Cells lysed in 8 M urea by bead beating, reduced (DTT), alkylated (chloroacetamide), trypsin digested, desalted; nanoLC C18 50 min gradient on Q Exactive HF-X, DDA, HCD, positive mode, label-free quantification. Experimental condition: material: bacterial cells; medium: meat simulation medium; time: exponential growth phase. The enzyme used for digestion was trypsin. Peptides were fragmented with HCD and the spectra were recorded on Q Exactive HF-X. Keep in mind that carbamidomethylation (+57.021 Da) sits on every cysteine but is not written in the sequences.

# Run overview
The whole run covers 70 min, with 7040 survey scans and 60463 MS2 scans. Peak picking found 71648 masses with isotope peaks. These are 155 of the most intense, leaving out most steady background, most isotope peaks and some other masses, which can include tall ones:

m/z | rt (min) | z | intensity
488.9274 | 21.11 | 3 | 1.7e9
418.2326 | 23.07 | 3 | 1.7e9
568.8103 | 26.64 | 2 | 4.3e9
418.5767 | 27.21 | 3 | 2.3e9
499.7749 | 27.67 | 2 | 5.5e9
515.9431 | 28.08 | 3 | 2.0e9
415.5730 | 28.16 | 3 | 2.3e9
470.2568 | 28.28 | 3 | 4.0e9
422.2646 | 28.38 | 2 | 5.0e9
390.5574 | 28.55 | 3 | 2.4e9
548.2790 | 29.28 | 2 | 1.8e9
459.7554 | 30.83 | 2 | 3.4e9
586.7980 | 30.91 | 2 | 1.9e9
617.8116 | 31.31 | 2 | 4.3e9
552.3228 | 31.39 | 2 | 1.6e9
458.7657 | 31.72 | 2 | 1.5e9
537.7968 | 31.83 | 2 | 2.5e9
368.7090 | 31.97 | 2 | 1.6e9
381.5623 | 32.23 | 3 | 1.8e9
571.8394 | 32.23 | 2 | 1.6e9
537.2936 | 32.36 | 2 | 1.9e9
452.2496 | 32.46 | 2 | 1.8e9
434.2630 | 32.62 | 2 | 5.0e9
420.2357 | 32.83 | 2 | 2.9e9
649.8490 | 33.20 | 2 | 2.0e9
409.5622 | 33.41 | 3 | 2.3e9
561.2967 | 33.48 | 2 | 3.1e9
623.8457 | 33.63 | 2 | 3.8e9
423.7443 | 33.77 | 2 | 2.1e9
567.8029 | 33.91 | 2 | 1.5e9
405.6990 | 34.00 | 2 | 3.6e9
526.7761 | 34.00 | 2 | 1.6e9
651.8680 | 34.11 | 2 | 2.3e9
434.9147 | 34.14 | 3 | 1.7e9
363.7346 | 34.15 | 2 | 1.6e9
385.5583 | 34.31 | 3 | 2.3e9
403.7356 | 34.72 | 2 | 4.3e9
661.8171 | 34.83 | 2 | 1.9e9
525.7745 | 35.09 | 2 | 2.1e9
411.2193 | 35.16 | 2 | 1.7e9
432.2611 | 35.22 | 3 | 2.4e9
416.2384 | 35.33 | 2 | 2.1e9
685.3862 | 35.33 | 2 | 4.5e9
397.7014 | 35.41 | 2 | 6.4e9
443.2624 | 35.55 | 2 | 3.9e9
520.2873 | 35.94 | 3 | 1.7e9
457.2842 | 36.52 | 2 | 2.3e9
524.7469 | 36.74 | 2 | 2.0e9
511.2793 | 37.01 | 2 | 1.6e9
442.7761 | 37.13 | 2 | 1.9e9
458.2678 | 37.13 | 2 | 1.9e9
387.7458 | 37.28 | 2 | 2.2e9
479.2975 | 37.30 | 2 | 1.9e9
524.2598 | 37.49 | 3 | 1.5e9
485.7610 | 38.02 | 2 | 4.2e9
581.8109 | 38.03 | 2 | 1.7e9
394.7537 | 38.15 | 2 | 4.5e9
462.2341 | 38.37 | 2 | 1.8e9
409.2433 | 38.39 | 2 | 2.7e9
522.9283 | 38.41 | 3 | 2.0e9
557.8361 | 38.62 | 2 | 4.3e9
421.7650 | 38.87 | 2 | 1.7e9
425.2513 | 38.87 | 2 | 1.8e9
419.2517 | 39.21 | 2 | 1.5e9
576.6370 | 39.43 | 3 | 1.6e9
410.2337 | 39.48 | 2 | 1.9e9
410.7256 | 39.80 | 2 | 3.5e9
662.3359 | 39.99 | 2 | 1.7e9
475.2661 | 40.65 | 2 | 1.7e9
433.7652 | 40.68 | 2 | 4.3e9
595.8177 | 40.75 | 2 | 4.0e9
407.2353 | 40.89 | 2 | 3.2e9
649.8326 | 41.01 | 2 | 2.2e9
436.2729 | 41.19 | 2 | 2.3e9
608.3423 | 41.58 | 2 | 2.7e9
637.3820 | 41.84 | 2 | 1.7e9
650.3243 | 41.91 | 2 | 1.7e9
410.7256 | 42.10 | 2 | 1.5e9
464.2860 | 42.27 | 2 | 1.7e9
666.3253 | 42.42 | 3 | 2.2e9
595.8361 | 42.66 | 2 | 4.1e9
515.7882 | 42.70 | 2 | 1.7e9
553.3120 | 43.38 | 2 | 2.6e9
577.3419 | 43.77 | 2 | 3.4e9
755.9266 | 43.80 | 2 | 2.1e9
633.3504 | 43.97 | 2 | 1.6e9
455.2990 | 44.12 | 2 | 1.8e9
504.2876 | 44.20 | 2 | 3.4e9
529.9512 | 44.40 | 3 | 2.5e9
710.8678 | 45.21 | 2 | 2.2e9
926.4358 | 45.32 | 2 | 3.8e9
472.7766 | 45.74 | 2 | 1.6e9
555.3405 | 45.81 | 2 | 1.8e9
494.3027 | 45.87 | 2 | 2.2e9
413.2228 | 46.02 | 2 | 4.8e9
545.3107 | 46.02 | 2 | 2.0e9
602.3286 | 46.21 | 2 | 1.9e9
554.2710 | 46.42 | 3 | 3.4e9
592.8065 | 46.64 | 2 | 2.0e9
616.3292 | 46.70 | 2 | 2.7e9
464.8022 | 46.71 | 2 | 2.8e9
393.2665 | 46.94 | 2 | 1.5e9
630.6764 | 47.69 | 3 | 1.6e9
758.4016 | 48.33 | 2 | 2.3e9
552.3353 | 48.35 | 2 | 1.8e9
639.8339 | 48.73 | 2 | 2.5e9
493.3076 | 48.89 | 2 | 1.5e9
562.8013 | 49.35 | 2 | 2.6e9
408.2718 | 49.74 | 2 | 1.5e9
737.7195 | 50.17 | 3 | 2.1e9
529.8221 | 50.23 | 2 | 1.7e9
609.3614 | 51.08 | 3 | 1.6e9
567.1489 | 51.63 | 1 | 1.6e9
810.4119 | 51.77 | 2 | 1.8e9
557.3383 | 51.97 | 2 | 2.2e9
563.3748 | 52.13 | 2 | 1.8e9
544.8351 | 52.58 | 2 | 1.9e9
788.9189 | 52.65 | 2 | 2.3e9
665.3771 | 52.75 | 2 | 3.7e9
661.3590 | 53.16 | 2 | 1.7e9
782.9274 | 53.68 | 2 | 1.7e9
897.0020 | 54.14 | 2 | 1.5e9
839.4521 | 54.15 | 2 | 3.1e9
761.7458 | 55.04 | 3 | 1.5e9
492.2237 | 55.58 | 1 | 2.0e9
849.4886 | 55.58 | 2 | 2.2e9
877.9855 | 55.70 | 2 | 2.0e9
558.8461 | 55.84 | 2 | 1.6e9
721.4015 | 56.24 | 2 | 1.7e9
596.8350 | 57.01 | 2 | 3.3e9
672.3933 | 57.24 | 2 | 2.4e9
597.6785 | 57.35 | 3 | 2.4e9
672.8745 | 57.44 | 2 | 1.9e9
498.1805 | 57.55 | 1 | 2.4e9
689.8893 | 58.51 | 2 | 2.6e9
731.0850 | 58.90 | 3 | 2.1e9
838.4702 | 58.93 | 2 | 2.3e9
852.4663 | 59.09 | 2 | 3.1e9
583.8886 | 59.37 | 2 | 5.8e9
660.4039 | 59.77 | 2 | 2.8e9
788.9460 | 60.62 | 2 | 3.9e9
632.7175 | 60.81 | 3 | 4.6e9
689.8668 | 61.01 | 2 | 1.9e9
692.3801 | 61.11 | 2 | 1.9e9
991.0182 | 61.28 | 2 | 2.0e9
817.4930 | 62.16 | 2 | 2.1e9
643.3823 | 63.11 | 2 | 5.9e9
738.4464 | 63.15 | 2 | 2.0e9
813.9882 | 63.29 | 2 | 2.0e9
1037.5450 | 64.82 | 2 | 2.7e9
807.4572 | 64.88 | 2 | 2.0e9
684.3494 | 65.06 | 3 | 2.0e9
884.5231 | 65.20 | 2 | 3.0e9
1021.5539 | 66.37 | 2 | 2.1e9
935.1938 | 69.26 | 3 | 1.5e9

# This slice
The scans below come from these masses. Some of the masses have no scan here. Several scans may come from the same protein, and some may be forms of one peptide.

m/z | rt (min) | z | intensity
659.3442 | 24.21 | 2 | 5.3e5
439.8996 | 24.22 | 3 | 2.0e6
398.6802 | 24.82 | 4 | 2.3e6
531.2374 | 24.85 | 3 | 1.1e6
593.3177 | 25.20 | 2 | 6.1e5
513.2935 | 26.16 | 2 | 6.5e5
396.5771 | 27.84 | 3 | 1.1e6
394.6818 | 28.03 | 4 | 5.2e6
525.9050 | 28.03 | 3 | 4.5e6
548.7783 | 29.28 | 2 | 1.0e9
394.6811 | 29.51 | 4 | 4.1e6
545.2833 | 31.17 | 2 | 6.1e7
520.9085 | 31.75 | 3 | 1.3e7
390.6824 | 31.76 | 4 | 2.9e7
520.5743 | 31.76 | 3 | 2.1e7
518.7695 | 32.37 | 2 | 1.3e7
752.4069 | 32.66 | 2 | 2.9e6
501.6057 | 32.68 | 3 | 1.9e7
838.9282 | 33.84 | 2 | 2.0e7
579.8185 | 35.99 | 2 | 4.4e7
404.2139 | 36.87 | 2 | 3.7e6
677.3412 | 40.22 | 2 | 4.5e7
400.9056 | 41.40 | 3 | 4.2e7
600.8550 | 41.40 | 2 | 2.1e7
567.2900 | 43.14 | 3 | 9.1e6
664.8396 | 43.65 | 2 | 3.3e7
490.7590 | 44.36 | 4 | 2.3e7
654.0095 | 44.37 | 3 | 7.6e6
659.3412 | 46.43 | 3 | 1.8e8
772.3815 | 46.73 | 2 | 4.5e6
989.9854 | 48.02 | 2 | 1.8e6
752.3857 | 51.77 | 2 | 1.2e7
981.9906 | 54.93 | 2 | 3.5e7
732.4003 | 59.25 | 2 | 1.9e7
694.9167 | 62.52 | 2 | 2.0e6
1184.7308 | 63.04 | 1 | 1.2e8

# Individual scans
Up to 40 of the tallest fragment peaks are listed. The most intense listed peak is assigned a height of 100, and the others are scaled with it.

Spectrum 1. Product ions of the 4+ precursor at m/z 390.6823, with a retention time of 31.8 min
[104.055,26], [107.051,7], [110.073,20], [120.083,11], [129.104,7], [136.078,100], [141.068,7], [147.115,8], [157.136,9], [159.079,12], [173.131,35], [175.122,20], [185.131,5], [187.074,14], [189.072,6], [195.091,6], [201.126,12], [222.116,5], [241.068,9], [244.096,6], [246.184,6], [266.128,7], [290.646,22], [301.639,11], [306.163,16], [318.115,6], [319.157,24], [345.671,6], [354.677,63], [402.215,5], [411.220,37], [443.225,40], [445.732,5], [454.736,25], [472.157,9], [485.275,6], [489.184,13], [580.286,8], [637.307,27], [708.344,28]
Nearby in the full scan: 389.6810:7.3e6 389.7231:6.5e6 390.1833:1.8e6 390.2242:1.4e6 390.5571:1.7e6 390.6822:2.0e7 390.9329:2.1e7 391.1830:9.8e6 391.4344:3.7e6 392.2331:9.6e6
Peak labels: 175.12 -> y1, 306.16 -> y2, 443.23 -> y3, 222.12 -> y3 2+, 580.29 -> y4, 290.65 -> y4 2+, 637.31 -> y5, 319.16 -> y5 2+, 708.34 -> y6, 354.68 -> y6 2+, 411.22 -> y7 2+, 454.74 -> y8 2+, 189.07 -> b2, 318.12 -> b3, 489.18 -> b5, 445.73 -> y8-H2O 2+, 472.16 -> b5-NH3, 157.14 -> internal-LA-CO, 159.08 -> internal-GE-CO, 173.13 -> internal-SL-CO, 185.13 -> internal-LA, 187.07 -> internal-GE, 195.09 -> internal-GH, 201.13 -> internal-SL, 244.10 -> internal-GEG, 266.13 -> internal-AGH, 104.06 -> M immonium, 110.07 -> H immonium, 136.08 -> Y immonium
Possible peptides:
* MGEGNYSLAGHHMR: 99%

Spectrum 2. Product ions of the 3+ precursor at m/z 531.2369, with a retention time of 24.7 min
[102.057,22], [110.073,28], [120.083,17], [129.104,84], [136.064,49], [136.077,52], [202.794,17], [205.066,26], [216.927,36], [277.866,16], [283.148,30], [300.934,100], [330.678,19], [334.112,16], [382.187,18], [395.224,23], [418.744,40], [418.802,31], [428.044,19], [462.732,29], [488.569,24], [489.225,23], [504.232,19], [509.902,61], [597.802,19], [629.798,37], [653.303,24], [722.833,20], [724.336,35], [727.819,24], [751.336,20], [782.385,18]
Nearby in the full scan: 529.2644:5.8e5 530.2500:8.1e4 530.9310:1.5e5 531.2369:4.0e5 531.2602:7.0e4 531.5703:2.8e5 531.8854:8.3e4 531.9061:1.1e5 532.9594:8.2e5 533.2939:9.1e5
Peak labels: 653.30 -> y5, 724.34 -> y6, 462.73 -> y8 2+, 629.80 -> y11 2+, 722.83 -> y13 2+, 205.07 -> b2, 334.11 -> b3, 597.80 -> y11-CH4SO 2+, 509.90 -> precursor-CH4SO 3+, 102.06 -> E immonium, 110.07 -> H immonium, 136.08 -> Y immonium
Possible peptides:
* M[Oxidation]GEGNYSLAGHHM[Oxidation]R: 90%

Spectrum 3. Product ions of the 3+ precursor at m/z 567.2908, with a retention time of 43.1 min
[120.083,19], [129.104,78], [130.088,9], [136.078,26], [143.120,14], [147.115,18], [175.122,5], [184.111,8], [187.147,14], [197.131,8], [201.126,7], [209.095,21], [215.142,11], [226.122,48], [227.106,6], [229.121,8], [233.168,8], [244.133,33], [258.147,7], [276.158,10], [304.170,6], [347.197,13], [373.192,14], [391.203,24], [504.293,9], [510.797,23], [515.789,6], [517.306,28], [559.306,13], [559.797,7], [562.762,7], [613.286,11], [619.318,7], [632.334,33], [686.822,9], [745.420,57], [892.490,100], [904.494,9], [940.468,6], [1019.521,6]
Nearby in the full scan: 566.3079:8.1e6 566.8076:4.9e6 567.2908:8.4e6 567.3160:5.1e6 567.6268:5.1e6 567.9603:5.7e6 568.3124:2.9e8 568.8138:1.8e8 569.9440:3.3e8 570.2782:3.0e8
Peak labels: 175.12 -> y1, 562.76 -> y10 2+, 613.29 -> y11 2+, 686.82 -> y12 2+, 215.14 -> b2, 197.13 -> b2-H2O, 187.15 -> a2, 120.08 -> F immonium
Possible peptides:
* ITLFTCDTADATSKR: 90%

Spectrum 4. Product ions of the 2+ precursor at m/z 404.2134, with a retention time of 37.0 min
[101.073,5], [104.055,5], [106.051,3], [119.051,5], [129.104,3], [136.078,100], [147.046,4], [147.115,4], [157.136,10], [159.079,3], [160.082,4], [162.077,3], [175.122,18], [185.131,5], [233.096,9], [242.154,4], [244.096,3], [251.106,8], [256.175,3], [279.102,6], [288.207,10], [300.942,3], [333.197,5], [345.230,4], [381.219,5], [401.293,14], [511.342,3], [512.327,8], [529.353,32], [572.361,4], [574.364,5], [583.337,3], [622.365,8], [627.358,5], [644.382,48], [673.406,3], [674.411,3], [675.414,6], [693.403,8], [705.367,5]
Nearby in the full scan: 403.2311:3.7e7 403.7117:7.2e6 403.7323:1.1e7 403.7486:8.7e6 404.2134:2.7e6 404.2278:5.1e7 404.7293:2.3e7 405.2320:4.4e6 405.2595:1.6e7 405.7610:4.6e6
Peak labels: 147.12 -> y1, 333.20 -> y2, 705.37 -> y6, 159.08 -> b2
Possible peptides:
* TGDSIWK at M+1: 45%

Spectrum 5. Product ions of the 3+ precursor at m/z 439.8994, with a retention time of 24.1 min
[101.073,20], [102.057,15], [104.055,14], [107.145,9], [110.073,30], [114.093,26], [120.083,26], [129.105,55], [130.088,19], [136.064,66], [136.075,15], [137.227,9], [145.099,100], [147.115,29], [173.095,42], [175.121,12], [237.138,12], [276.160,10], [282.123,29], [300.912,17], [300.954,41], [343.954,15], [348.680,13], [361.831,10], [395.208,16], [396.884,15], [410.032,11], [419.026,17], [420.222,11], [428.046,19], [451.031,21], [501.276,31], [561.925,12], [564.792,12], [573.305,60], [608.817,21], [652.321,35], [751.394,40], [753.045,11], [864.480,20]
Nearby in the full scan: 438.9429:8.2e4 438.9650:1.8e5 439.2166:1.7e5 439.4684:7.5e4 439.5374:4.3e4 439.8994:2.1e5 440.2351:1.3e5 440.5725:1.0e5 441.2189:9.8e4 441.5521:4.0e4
Peak labels: 147.12 -> y1, 276.16 -> y2, 652.32 -> y6, 751.39 -> y7, 864.48 -> y8, 501.28 -> y9 2+, 573.31 -> y11 2+, 608.82 -> y12 2+, 173.10 -> b2, 129.11 -> y1-H2O, 130.09 -> y1-NH3, 564.79 -> y11-NH3 2+, 145.10 -> a2, 282.12 -> internal-SGH, 395.21 -> internal-SGHL, 102.06 -> E immonium, 110.07 -> H immonium
Possible peptides:
* TASGHLVTSTSEK: 99%

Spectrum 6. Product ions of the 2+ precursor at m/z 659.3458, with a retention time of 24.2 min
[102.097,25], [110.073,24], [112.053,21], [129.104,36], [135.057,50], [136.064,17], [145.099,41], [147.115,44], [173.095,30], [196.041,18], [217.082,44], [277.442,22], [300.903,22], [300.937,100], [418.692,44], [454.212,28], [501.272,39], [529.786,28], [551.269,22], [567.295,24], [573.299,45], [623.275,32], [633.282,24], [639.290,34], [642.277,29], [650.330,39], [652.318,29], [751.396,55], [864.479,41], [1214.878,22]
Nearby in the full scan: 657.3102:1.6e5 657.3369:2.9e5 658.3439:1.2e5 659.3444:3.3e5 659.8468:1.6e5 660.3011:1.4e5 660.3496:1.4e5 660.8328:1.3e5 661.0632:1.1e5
The same neutral mass as scan 5, at another charge and at about the same time. Recurring here: scan 5's b2, y1, y6, y7, y8, y9 2+ and y11 2+.
Peak labels: 147.12 -> y1, 551.27 -> y5, 652.32 -> y6, 751.40 -> y7, 864.48 -> y8, 501.27 -> y9 2+, 529.79 -> y10 2+, 573.30 -> y11 2+, 173.10 -> b2, 454.21 -> b5, 567.30 -> b6, 129.10 -> y1-H2O, 145.10 -> a2, 650.33 -> precursor-H2O 2+, 110.07 -> H immonium
Possible peptides:
* TASGHLVTSTSEK: 99%

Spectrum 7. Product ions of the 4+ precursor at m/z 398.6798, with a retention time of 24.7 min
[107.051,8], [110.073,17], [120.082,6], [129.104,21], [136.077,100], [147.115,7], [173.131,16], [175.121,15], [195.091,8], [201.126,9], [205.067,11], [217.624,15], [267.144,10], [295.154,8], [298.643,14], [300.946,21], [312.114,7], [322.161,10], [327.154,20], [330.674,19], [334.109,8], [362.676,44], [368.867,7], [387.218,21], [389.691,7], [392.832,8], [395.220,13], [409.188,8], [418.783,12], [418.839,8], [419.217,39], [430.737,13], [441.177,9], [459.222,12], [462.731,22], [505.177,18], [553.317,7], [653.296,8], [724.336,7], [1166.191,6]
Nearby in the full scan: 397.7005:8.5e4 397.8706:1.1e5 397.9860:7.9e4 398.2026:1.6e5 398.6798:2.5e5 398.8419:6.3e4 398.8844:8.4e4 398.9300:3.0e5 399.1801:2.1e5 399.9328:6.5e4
Same neutral mass as scan 2, at another charge and at about the same time. Shared peaks include scan 2's b2, b3, y5, y6 and y8 2+.
Peak labels: 175.12 -> y1, 322.16 -> y2, 459.22 -> y3, 298.64 -> y4 2+, 653.30 -> y5, 327.15 -> y5 2+, 724.34 -> y6, 362.68 -> y6 2+, 419.22 -> y7 2+, 462.73 -> y8 2+, 205.07 -> b2, 334.11 -> b3, 505.18 -> b5, 395.22 -> y3-CH4SO, 295.15 -> y5-CH4SO 2+, 330.67 -> y6-CH4SO 2+, 387.22 -> y7-CH4SO 2+, 441.18 -> b5-CH4SO, 173.13 -> internal-SL-CO, 195.09 -> internal-GH, 201.13 -> internal-SL, 110.07 -> H immonium, 136.08 -> Y immonium
Possible peptides:
* M[Oxidation]GEGNYSLAGHHM[Oxidation]R: 99%

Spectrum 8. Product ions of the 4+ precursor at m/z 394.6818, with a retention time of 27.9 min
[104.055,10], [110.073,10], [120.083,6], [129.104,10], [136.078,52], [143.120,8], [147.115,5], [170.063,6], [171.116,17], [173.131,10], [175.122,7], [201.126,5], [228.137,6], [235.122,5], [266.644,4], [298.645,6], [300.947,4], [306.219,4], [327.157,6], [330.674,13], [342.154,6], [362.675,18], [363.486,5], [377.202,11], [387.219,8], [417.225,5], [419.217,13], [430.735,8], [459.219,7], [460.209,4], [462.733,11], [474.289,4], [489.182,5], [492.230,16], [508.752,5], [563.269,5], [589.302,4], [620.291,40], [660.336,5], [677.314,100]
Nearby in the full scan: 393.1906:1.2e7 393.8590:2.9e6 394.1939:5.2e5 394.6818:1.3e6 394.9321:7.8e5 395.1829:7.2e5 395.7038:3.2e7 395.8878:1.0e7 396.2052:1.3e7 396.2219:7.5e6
Compared with scan 7, the neutral mass is about 15.99 Da lighter. Shared peaks include scan 7's y1, y3, y4 2+, y5 2+, y6 2+, y7 2+ and y8 2+. Moved by the same mass: scan 7's b5 to 489.18.
Peak labels: 175.12 -> y1, 459.22 -> y3, 298.65 -> y4 2+, 327.16 -> y5 2+, 362.68 -> y6 2+, 419.22 -> y7 2+, 462.73 -> y8 2+, 489.18 -> b5, 266.64 -> y4-CH4SO 2+, 589.30 -> y5-CH4SO, 330.67 -> y6-CH4SO 2+, 387.22 -> y7-CH4SO 2+, 430.74 -> y8-CH4SO 2+, 104.06 -> M immonium, 110.07 -> H immonium, 136.08 -> Y immonium
Possible peptides:
* MGEGNYSLAGHHM[Oxidation]R: 99%

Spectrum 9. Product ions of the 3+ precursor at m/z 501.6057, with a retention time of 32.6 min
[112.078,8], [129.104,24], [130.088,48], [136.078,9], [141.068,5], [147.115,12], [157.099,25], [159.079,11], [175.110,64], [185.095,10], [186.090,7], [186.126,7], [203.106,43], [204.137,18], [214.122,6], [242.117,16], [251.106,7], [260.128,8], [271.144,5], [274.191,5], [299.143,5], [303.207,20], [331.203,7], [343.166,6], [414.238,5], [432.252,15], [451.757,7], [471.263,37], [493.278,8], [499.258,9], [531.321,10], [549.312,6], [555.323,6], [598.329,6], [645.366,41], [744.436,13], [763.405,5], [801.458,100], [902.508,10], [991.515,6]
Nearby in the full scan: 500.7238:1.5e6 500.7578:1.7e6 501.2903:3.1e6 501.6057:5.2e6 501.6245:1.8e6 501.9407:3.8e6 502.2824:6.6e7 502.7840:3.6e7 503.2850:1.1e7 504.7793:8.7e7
Peak labels: 147.12 -> y1, 763.41 -> y7, 991.52 -> y9, 130.09 -> y1-NH3
Possible peptides:
* INANVDLSANKTDK: 60%

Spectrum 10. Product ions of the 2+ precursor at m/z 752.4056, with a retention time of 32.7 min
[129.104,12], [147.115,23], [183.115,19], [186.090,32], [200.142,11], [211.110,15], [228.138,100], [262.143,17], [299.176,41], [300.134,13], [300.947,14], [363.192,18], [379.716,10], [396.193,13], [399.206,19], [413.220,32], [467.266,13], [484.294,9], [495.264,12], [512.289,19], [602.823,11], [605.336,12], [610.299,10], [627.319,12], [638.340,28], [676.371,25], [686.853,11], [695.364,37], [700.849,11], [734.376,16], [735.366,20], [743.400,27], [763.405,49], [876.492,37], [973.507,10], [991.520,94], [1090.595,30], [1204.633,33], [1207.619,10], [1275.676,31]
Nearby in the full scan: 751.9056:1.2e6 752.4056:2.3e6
Peak labels: 147.12 -> y1, 262.14 -> y2, 363.19 -> y3, 605.34 -> y5, 676.37 -> y6, 763.41 -> y7, 876.49 -> y8, 991.52 -> y9, 1090.60 -> y10, 1204.63 -> y11, 602.82 -> y11 2+, 1275.68 -> y12, 638.34 -> y12 2+, 695.36 -> y13 2+, 228.14 -> b2, 299.18 -> b3, 413.22 -> b4, 512.29 -> b5, 627.32 -> b6, 129.10 -> y1-H2O, 973.51 -> y9-H2O, 686.85 -> y13-NH3 2+, 211.11 -> b2-NH3, 396.19 -> b4-NH3, 495.26 -> b5-NH3, 200.14 -> a2, 484.29 -> a5, 186.09 -> internal-NA, 300.13 -> internal-NAN, 399.21 -> internal-NANV
Possible peptides:
* INANVDLSANKTDK at M+1: 99%

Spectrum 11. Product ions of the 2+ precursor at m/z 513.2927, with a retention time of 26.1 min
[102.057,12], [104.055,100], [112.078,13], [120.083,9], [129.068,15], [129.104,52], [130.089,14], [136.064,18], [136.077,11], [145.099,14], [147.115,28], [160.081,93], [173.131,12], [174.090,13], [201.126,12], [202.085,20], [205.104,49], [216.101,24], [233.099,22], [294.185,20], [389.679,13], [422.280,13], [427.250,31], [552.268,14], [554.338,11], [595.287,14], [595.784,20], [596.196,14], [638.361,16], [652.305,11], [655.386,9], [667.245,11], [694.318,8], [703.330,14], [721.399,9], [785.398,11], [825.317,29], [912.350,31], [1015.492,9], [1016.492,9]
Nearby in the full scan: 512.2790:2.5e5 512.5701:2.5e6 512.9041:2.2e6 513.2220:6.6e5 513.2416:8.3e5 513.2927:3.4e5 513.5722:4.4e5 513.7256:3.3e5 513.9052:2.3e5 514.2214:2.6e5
Peak labels: 147.12 -> y1, 554.34 -> y6, 655.39 -> y7, 427.25 -> y9 2+, 130.09 -> y1-NH3, 638.36 -> y7-NH3, 145.10 -> a2
Possible peptides:
* TAPTTPAAAPK: 70%

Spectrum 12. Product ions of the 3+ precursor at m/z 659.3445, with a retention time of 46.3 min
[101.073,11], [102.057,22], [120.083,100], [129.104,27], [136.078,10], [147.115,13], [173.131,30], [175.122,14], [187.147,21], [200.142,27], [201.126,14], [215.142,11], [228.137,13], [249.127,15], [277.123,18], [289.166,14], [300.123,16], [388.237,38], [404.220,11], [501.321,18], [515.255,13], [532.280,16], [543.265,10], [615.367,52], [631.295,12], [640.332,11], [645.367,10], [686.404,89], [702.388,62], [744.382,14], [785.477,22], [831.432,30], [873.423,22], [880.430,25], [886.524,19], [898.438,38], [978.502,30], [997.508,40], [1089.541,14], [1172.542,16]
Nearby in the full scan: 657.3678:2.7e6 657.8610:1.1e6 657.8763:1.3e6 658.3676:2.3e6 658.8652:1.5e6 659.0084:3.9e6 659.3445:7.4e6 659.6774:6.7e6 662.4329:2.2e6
Peak labels: 175.12 -> y1, 289.17 -> y2, 388.24 -> y3, 501.32 -> y4, 615.37 -> y5, 686.40 -> y6, 785.48 -> y7, 886.52 -> y8, 631.30 -> b5, 744.38 -> b6, 873.42 -> b7, 1172.54 -> b10-H2O, 101.07 -> Q immonium, 102.06 -> E immonium
Possible peptides:
* KMENQLESETVANIVNR at M+1: 99%

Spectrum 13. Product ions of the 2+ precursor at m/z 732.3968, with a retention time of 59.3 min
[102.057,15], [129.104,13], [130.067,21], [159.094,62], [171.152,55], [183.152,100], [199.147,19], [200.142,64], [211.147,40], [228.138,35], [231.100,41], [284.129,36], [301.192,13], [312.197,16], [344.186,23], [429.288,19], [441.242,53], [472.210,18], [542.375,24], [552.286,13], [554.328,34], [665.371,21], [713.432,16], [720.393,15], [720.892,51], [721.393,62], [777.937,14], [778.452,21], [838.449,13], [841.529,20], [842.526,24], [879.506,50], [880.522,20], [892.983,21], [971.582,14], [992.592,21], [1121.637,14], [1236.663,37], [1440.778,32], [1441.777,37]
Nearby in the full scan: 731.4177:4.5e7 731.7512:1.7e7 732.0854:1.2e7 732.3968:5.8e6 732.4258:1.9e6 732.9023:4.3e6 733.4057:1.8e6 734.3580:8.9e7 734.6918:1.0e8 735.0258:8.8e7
Peak labels: 552.29 -> y4, 665.37 -> y5, 778.45 -> y6, 879.51 -> y7, 992.59 -> y8, 1121.64 -> y9, 1236.66 -> y10, 228.14 -> b2, 472.21 -> b4, 200.14 -> a2, 344.19 -> internal-EIT, 102.06 -> E immonium
Possible peptides:
* NLDEITLLDVYR: 90%

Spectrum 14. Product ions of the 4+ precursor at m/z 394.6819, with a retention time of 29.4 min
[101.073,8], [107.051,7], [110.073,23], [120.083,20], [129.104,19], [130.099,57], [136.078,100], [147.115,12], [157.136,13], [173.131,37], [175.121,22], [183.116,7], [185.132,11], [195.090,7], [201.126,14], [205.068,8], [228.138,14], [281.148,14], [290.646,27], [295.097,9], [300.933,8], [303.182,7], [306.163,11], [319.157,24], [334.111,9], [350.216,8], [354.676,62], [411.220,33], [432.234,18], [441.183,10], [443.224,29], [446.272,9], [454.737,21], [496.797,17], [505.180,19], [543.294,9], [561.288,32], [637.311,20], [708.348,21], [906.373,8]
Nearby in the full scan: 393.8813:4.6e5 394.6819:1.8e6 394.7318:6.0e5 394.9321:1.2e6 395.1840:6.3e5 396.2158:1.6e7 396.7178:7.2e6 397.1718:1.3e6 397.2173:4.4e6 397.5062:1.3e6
Against scan 2, the neutral mass is about 15.99 Da lighter. Shared peaks include scan 2's b2 and b3. Shifted by that mass, divided by the ion's charge: scan 2's y5 to 637.31, y6 to 708.35, y8 2+ to 454.74.
Peak labels: 175.12 -> y1, 306.16 -> y2, 443.22 -> y3, 290.65 -> y4 2+, 637.31 -> y5, 319.16 -> y5 2+, 708.35 -> y6, 354.68 -> y6 2+, 411.22 -> y7 2+, 454.74 -> y8 2+, 205.07 -> b2, 334.11 -> b3, 505.18 -> b5, 157.14 -> internal-LA-CO, 173.13 -> internal-SL-CO, 183.12 -> internal-SL-H2O, 185.13 -> internal-LA, 195.09 -> internal-GH, 201.13 -> internal-SL, 110.07 -> H immonium, 136.08 -> Y immonium
Possible peptides:
* M[Oxidation]GEGNYSLAGHHMR: 99%

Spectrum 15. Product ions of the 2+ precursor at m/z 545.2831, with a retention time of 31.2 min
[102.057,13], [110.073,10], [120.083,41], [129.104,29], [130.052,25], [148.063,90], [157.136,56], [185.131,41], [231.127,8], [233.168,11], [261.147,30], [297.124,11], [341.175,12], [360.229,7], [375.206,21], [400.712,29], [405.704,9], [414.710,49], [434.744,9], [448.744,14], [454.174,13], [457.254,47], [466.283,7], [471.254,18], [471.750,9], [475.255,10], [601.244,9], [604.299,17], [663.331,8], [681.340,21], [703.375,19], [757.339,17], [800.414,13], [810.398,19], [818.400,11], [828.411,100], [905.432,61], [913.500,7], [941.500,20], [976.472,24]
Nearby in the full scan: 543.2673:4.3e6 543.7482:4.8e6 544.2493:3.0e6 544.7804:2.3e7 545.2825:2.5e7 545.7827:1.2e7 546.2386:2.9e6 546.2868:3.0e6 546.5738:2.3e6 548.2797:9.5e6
Peak labels: 360.23 -> y3, 475.26 -> y4, 604.30 -> y5, 703.38 -> y6, 818.40 -> y7, 905.43 -> y8, 976.47 -> y9, 185.13 -> b2, 129.10 -> y1-H2O, 157.14 -> a2, 102.06 -> E immonium
Possible peptides:
* LASDVEDNVK: 99%

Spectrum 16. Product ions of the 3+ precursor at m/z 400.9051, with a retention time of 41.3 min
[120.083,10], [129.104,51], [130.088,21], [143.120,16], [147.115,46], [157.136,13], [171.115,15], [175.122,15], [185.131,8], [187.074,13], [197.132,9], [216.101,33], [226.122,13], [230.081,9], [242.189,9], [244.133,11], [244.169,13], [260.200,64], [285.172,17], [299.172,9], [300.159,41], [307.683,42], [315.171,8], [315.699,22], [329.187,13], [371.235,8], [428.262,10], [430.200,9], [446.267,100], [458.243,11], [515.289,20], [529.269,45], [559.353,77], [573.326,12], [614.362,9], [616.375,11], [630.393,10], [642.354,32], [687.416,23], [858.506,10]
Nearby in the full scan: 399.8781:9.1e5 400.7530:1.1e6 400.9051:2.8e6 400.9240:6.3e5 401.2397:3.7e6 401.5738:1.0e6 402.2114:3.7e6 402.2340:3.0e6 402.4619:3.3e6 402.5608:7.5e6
Peak labels: 147.12 -> y1, 260.20 -> y2, 446.27 -> y4, 559.35 -> y5, 858.51 -> y8, 529.27 -> b5, 642.35 -> b6, 129.10 -> y1-H2O, 130.09 -> y1-NH3, 242.19 -> y2-H2O, 371.24 -> y3-H2O, 614.36 -> a6, 143.12 -> internal-IG-CO, 157.14 -> internal-AI-CO, 171.12 -> internal-IG, 185.13 -> internal-AI, 187.07 -> internal-DA, 244.13 -> internal-DK, 300.16 -> internal-DAI, 315.17 -> internal-KDA, 430.20 -> internal-DKDA
Possible peptides:
* VDKDAIIGEIK: 99%

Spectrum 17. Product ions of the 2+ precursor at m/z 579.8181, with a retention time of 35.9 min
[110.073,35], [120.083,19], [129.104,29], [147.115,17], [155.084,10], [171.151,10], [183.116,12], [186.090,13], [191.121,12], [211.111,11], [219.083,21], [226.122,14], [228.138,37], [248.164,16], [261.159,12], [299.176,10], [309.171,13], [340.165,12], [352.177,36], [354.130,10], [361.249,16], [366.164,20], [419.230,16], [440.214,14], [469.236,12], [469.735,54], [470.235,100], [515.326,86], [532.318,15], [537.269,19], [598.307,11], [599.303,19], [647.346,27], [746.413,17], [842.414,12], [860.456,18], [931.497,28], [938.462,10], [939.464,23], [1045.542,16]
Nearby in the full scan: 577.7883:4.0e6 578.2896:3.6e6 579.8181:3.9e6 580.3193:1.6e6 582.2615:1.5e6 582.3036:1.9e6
Peak labels: 147.12 -> y1, 261.16 -> y2, 419.23 -> y4, 532.32 -> y5, 647.35 -> y6, 746.41 -> y7, 860.46 -> y8, 931.50 -> y9, 1045.54 -> y10, 228.14 -> b2, 299.18 -> b3, 129.10 -> y1-H2O, 211.11 -> b2-NH3
Possible peptides:
* INANVDLSANK: 99%

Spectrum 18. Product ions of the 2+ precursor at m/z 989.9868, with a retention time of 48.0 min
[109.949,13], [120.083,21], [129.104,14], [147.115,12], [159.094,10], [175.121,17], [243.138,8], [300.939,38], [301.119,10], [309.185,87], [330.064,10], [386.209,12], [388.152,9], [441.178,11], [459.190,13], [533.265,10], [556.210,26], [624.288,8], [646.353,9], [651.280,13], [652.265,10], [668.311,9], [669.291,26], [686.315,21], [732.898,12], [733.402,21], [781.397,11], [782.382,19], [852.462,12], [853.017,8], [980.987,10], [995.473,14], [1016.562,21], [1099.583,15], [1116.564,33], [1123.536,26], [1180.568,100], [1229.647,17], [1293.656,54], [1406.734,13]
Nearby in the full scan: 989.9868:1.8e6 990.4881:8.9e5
Peak labels: 147.12 -> y1, 533.27 -> y4, 646.35 -> y5, 995.47 -> y8, 1123.54 -> y10, 1180.57 -> y11, 1293.66 -> y12, 1406.73 -> y13, 388.15 -> b4, 459.19 -> b5, 686.32 -> b7, 129.10 -> y1-H2O, 386.21 -> y3-H2O, 1116.56 -> y11-CH4SO, 1229.65 -> y12-CH4SO, 441.18 -> b5-H2O, 556.21 -> b6-NH3, 668.31 -> b7-H2O, 669.29 -> b7-NH3, 781.40 -> b8-H2O, 782.38 -> b8-NH3, 980.99 -> precursor-H2O 2+, 243.14 -> internal-LE, 301.12 -> internal-NDA
Possible peptides:
* GTNDANLLGGATTM[Oxidation]LEEQK: 99%

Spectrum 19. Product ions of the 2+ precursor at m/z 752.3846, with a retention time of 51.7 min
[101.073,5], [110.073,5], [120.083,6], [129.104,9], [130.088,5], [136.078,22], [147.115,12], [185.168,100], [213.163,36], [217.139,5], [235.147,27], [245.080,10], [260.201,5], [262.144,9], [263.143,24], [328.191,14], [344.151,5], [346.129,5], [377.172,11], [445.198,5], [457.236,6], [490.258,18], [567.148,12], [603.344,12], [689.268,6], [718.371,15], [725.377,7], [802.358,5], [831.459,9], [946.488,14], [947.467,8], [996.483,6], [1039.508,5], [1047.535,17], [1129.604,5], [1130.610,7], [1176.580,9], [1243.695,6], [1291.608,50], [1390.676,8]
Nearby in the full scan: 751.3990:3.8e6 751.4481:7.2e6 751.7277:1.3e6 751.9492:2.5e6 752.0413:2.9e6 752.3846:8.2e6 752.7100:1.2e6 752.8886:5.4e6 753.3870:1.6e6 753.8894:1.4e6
Peak labels: 147.12 -> y1, 262.14 -> y2, 377.17 -> y3, 490.26 -> y4, 603.34 -> y5, 718.37 -> y6, 831.46 -> y7, 946.49 -> y8, 1047.54 -> y9, 1176.58 -> y10, 1291.61 -> y11, 1390.68 -> y12, 213.16 -> b2, 328.19 -> b3, 457.24 -> b4, 129.10 -> y1-H2O, 130.09 -> y1-NH3, 185.17 -> a2, 245.08 -> internal-DE, 344.15 -> internal-VDE, 346.13 -> internal-DET, 445.20 -> internal-VDET
Possible peptides:
* IVDETDIDILDDK: 99%

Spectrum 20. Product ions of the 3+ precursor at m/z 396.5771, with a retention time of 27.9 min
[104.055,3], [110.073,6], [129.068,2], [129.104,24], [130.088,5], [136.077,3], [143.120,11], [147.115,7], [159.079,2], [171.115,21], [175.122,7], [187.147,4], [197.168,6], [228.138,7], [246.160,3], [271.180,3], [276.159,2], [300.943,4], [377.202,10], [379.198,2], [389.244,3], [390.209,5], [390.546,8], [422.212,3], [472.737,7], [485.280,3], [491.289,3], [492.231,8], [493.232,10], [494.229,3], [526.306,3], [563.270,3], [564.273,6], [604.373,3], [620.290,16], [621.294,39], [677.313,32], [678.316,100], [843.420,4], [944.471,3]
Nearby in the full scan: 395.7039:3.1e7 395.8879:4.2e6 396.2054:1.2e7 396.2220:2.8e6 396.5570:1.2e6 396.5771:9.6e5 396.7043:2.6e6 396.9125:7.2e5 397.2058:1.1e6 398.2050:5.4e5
Peak labels: 147.12 -> y1, 491.29 -> y4, 604.37 -> y5, 485.28 -> b5, 130.09 -> y1-NH3
Possible peptides:
* KGADIVITDKK: 90%

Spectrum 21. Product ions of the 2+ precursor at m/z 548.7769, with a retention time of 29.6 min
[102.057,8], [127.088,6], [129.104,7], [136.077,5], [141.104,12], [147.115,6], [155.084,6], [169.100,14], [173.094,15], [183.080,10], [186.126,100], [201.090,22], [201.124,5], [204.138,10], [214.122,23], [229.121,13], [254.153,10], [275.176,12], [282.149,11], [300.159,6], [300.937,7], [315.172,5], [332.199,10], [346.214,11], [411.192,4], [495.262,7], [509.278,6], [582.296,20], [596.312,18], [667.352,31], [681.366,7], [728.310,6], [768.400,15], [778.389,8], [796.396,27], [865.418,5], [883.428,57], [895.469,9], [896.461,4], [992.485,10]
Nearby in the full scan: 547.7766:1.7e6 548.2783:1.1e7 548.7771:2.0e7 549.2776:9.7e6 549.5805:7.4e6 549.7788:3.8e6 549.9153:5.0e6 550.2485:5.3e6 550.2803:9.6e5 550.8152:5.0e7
Peak labels: 147.12 -> y1, 332.20 -> y3, 495.26 -> y4, 582.30 -> y5, 681.37 -> y6, 768.40 -> y7, 883.43 -> y8, 214.12 -> b2, 129.10 -> y1-H2O, 201.12 -> y2-NH3, 315.17 -> y3-NH3, 865.42 -> y8-H2O, 186.13 -> a2, 136.08 -> Y immonium
Possible peptides:
* NVDSVSYNAK: 99%
Looks chimeric with: EAVEASYAAGK (2+), giving 201.09 -> b2, 204.14 -> y2, 275.18 -> y3, 300.16 -> b3, 346.21 -> y4, 509.28 -> y5, 596.31 -> y6, 667.35 -> y7, 796.40 -> y8, 895.47 -> y9

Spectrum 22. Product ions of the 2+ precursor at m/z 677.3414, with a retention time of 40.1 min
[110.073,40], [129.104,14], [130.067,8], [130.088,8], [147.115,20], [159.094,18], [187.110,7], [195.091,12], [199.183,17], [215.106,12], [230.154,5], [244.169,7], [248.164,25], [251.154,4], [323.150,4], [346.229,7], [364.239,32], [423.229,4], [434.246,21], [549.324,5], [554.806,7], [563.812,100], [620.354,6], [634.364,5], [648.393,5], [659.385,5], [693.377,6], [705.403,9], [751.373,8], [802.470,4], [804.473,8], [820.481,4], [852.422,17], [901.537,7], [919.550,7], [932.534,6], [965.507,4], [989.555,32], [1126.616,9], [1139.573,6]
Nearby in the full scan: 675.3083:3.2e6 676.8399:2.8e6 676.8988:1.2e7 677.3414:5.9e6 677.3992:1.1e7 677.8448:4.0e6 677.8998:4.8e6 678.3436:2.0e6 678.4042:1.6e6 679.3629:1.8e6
Peak labels: 147.12 -> y1, 423.23 -> y3, 751.37 -> y6, 852.42 -> y7, 965.51 -> y8, 1139.57 -> y10, 215.11 -> b2, 129.10 -> y1-H2O, 130.09 -> y1-NH3, 187.11 -> a2
Possible peptides:
* VDSSLTAEQFEK: 99%
Looks chimeric with: LIHGQVATVWTK (2+), giving 248.16 -> y2, 364.24 -> b3, 434.25 -> y3, 549.32 -> b5, 634.36 -> y5, 648.39 -> b6, 705.40 -> y6, 804.47 -> y7, 820.48 -> b8, 919.55 -> b9, 932.53 -> y8, 989.56 -> y9, 1126.62 -> y10

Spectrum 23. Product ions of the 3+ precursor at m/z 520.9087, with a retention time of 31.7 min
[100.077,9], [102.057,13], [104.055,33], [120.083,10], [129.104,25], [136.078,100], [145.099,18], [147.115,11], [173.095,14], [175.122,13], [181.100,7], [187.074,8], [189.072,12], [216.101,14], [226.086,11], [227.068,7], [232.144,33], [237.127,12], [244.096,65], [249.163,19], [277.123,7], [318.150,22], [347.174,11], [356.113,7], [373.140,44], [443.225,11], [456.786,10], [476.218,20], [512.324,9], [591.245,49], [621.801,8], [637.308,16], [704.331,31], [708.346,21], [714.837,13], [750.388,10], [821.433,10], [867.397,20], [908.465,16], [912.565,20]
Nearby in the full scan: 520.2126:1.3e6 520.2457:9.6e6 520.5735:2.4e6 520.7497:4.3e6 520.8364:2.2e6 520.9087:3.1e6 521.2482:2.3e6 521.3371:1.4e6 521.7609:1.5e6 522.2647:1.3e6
Peak labels: 175.12 -> y1, 443.23 -> y3, 637.31 -> y5, 708.35 -> y6, 821.43 -> y7, 908.47 -> y8, 621.80 -> y11 2+, 714.84 -> y13 2+, 189.07 -> b2, 226.09 -> internal-GEG-H2O, 244.10 -> internal-GEG, 102.06 -> E immonium, 104.06 -> M immonium, 136.08 -> Y immonium
Possible peptides:
* MGEGNYSLAGHHMR at M+1: 99%

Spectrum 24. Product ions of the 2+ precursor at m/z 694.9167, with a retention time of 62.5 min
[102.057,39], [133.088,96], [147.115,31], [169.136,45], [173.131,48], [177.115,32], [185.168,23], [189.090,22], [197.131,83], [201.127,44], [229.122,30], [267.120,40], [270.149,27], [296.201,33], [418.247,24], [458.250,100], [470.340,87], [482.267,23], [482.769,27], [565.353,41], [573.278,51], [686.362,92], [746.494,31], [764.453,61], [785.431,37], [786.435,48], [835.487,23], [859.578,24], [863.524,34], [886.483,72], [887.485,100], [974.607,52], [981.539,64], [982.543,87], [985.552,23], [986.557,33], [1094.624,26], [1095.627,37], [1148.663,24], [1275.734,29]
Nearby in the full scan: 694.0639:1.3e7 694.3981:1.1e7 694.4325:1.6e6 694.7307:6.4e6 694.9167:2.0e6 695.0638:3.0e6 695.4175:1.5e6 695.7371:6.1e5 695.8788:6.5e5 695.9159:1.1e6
Peak labels: 147.12 -> y1, 470.34 -> y4, 746.49 -> y6, 859.58 -> y7, 974.61 -> y8, 1275.73 -> y11, 229.12 -> b2, 201.13 -> a2
Possible peptides:
* IN[Deamidated]SVDLYLPILK: 99%

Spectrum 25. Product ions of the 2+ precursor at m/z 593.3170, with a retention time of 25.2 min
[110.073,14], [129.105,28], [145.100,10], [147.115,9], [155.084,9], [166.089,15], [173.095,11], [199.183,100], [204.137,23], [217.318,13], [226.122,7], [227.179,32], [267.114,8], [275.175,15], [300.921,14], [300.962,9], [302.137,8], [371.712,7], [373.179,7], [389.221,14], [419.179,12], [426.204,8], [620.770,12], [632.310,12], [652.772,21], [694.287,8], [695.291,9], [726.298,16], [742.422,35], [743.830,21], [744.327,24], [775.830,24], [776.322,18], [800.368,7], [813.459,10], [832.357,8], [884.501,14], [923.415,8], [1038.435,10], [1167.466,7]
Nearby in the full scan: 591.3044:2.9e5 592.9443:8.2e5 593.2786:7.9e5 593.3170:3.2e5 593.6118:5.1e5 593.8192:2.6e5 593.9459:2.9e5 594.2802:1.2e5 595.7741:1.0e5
Peak labels: 147.12 -> y1, 742.42 -> y7, 371.71 -> y7 2+, 813.46 -> y8, 884.50 -> y9, 173.10 -> b2, 302.14 -> b3, 373.18 -> b4, 129.11 -> y1-H2O, 155.08 -> b2-H2O, 426.20 -> b5-H2O, 145.10 -> a2
Possible peptides:
* ATEAAPQATTPK: 90%

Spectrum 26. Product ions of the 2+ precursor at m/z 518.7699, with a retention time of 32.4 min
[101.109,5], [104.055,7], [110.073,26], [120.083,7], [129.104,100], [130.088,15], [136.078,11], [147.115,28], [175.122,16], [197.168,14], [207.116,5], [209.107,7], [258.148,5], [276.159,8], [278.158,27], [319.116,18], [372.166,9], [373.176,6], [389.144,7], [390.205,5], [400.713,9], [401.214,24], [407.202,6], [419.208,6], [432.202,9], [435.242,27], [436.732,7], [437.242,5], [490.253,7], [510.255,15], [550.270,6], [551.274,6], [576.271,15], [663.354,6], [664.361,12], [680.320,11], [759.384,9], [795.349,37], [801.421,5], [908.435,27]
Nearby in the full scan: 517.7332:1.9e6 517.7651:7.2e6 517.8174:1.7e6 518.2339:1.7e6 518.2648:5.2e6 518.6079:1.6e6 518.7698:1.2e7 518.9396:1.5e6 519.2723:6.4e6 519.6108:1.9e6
Peak labels: 147.12 -> y1, 278.16 -> y2, 407.20 -> y3, 680.32 -> y5, 795.35 -> y6, 908.44 -> y7, 759.38 -> b6, 129.10 -> y1-H2O, 130.09 -> y1-NH3, 101.11 -> a1, 510.26 -> precursor-NH3 2+, 104.06 -> M immonium
Possible peptides:
* KIDCIEMK: 99%

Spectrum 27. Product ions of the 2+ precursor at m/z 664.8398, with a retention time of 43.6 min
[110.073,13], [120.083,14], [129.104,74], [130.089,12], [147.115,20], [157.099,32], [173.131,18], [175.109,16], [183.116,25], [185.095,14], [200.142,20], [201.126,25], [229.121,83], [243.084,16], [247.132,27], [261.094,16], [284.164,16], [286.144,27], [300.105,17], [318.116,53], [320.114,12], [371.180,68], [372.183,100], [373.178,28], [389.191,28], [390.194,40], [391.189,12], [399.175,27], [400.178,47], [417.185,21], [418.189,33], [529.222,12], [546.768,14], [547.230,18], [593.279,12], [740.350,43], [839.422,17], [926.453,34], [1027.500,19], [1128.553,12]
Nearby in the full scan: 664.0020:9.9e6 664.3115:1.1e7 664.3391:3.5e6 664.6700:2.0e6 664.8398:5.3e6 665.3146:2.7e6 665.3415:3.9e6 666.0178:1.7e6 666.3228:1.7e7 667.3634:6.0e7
Peak labels: 147.12 -> y1, 593.28 -> y5, 740.35 -> y6, 839.42 -> y7, 926.45 -> y8, 1027.50 -> y9, 1128.55 -> y10, 201.13 -> b2, 129.10 -> y1-H2O, 130.09 -> y1-NH3, 183.12 -> b2-H2O, 284.16 -> b3-H2O, 173.13 -> a2, 120.08 -> F immonium
Possible peptides:
* LSTTSVFNNSMK: 99%

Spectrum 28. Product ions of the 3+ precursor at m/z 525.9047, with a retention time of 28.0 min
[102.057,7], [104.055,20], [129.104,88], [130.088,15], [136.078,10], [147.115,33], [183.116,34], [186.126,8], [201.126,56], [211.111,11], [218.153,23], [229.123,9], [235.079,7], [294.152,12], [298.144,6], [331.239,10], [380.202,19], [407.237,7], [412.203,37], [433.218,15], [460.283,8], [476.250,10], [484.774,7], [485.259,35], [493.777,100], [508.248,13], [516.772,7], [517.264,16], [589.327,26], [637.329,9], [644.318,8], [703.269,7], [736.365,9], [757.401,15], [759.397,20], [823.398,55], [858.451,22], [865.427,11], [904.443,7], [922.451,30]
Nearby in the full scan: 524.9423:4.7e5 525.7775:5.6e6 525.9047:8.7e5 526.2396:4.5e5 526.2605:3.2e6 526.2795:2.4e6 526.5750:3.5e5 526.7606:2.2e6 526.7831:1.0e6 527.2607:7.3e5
Peak labels: 104.06 -> M immonium, 136.08 -> Y immonium
Possible peptides:
* MGEGNYSLAGHHM[Oxidation]R: 40%
* M[Oxidation]GEGNYSLAGHHMR: 20%

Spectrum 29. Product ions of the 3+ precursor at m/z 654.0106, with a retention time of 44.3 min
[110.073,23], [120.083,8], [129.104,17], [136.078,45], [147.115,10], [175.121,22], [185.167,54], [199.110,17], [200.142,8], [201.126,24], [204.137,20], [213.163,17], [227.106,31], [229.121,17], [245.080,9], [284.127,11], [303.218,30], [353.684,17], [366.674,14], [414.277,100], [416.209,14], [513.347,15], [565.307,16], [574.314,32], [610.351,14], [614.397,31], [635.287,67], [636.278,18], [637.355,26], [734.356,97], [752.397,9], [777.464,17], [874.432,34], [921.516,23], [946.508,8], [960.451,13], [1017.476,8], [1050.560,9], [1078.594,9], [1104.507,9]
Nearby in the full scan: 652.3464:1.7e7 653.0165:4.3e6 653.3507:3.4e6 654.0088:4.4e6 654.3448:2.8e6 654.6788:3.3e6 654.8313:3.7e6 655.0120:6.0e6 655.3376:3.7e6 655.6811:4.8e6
Peak labels: 175.12 -> y1, 303.22 -> y2, 946.51 -> y8, 752.40 -> y13 2+, 874.43 -> y15 2+, 213.16 -> b2, 185.17 -> a2
Possible peptides:
* IVDETDIDILDDKGDKR: 90%

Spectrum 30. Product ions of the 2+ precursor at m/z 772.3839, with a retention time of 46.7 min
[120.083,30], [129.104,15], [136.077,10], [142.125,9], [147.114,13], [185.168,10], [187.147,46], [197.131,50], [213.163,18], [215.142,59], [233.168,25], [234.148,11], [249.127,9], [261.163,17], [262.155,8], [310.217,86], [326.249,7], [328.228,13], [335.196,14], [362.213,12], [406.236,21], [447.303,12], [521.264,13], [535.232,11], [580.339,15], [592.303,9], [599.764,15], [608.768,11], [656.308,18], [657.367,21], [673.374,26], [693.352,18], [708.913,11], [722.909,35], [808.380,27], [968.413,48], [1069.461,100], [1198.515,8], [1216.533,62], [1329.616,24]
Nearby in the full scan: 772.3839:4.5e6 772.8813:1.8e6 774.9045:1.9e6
Against scan 3, this peptide measures about 156.10 Da lighter. The peaks in common include that scan's b2. Moved by the same mass, divided by the ion's charge: scan 3's y11 2+ to 535.23 (y10 2+ here), y12 2+ to 608.77 (y11 2+ here).
Peak labels: 147.11 -> y1, 234.15 -> y2, 335.20 -> y3, 406.24 -> y4, 521.26 -> y5, 592.30 -> y6, 693.35 -> y7, 808.38 -> y8, 968.41 -> y9, 1069.46 -> y10, 535.23 -> y10 2+, 1216.53 -> y11, 608.77 -> y11 2+, 1329.62 -> y12, 215.14 -> b2, 328.23 -> b3, 129.10 -> y1-H2O, 1198.52 -> y11-H2O, 599.76 -> y11-H2O 2+, 656.31 -> y12-H2O 2+, 197.13 -> b2-H2O, 310.22 -> b3-H2O, 187.15 -> a2, 233.17 -> internal-LF-CO, 249.13 -> internal-FT, 261.16 -> internal-LF, 362.21 -> internal-TLF, 120.08 -> F immonium
Possible peptides:
* ITLFTCDTADATSK: 99%

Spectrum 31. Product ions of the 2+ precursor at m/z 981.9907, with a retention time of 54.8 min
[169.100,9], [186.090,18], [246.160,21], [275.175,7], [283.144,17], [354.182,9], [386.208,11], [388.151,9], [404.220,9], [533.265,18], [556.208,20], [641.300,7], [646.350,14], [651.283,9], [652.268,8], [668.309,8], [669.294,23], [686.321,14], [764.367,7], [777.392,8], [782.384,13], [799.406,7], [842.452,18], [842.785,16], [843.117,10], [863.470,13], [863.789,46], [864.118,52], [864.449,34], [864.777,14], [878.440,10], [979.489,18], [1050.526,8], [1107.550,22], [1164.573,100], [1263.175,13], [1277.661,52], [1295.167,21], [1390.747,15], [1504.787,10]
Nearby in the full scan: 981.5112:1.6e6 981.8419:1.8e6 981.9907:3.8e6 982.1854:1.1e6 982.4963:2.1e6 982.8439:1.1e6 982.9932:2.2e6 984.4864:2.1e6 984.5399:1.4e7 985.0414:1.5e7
Compared with scan 18, the neutral mass is about 15.99 Da lighter. The peaks in common include scan 18's b4, b7, y4 and y5. Shifted by that mass: scan 18's y8 to 979.49, y10 to 1107.55, y11 to 1164.57, y12 to 1277.66, y13 to 1390.75.
Peak labels: 275.18 -> y2, 404.22 -> y3, 533.27 -> y4, 646.35 -> y5, 777.39 -> y6, 878.44 -> y7, 979.49 -> y8, 1050.53 -> y9, 1107.55 -> y10, 1164.57 -> y11, 1277.66 -> y12, 1390.75 -> y13, 1504.79 -> y14, 388.15 -> b4, 686.32 -> b7, 799.41 -> b8, 386.21 -> y3-H2O, 556.21 -> b6-NH3, 668.31 -> b7-H2O, 669.29 -> b7-NH3, 782.38 -> b8-NH3, 186.09 -> internal-AN
Possible peptides:
* GTNDANLLGGATTMLEEQK: 99%

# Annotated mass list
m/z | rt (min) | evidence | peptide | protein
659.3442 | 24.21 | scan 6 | TASGHLVTSTSEK | walL
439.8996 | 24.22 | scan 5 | TASGHLVTSTSEK | walL
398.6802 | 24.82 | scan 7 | M[Oxidation]GEGNYSLAGHHM[Oxidation]R | Class A sortase (A0A1D2LW14)
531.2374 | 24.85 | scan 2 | M[Oxidation]GEGNYSLAGHHM[Oxidation]R | Class A sortase (A0A1D2LW14)
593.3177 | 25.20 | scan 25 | ATEAAPQATTPK | walL
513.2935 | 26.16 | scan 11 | TAPTTPAAAPK (uncertain) | walL, if the peptide is right
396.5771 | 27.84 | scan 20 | KGADIVITDKK | Class A sortase (A0A1D2LW14)
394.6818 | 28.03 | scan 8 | MGEGNYSLAGHHM[Oxidation]R | Class A sortase (A0A1D2LW14)
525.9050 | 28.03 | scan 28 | MGEGNYSLAGHHM[Oxidation]R (only a guess) | Class A sortase (A0A1D2LW14), if the peptide is right
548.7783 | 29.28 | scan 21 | NVDSVSYNAK | ftsX
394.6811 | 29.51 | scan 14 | M[Oxidation]GEGNYSLAGHHMR | Class A sortase (A0A1D2LW14)
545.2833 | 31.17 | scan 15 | LASDVEDNVK | ftsX
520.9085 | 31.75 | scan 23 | MGEGNYSLAGHHMR at M+1 | Class A sortase (A0A1D2LW14)
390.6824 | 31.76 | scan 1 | MGEGNYSLAGHHMR | Class A sortase (A0A1D2LW14)
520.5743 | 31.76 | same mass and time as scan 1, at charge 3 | MGEGNYSLAGHHMR | Class A sortase (A0A1D2LW14)
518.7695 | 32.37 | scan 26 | KIDCIEMK | Anti-sigma B factor RsbW (A0A1D2JZT6)
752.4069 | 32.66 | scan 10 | INANVDLSANKTDK at M+1 | ftsX
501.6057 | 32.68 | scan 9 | INANVDLSANKTDK (uncertain) | ftsX, if the peptide is right
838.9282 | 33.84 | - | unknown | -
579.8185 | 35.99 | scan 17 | INANVDLSANK | ftsX
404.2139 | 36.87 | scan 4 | TGDSIWK at M+1 (only a guess) | walL, if the peptide is right
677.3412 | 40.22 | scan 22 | VDSSLTAEQFEK | Class A sortase (A0A1D2LW14)
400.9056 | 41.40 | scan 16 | VDKDAIIGEIK | Class A sortase (A0A1D2LW14)
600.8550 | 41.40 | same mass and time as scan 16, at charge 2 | VDKDAIIGEIK | Class A sortase (A0A1D2LW14)
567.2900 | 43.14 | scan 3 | ITLFTCDTADATSKR | Class A sortase (A0A1D2LW14)
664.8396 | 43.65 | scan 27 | LSTTSVFNNSMK | Class A sortase (A0A1D2LW14)
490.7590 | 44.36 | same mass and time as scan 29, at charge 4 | IVDETDIDILDDKGDKR | Class A sortase (A0A1D2LW14)
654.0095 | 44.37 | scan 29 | IVDETDIDILDDKGDKR | Class A sortase (A0A1D2LW14)
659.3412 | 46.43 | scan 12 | KMENQLESETVANIVNR at M+1 | Rrf2 family transcriptional regulator (A0A1D2LF47)
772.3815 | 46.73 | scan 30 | ITLFTCDTADATSK | Class A sortase (A0A1D2LW14)
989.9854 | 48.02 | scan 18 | GTNDANLLGGATTM[Oxidation]LEEQK | Class A sortase (A0A1D2LW14)
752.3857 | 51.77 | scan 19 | IVDETDIDILDDK | Class A sortase (A0A1D2LW14)
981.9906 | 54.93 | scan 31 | GTNDANLLGGATTMLEEQK | Class A sortase (A0A1D2LW14)
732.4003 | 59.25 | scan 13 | NLDEITLLDVYR | Rrf2 family transcriptional regulator (A0A1D2LF47)
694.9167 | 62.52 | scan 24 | IN[Deamidated]SVDLYLPILK | Class A sortase (A0A1D2LW14)
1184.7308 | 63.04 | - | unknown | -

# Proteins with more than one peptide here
- Scans 1, 2, 3, 7, 8, 14, 16, 18, 19, 20, 22, 23, 24, 27, 29, 30 and 31: 11 peptides of Class A sortase (CNY62_08550, A0A1D2LW14). These scans cover residues 45-56, 72-139, 153-163 and 175-206 of its 220 residues. Scan 28 may belong here too.
- Scans 5, 6 and 25: 2 peptides of Exported cell wall lytic enzyme (walL, A0A2X0S8W3). These scans cover residues 135-146 and 208-220 of its 279 residues. Scans 4 and 11 may belong here too.
- Scans 10, 15, 17 and 21: 4 peptides of Cell division protein FtsX (ftsX, A0A2X0RF48). These scans cover residues 53-76 and 147-156 of its 296 residues. Scan 9 may belong here too.
- Scans 12 and 13: 2 peptides of Rrf2 family transcriptional regulator (CNY62_08570, A0A1D2LF47). These scans cover residues 68-79 and 120-136 of its 145 residues.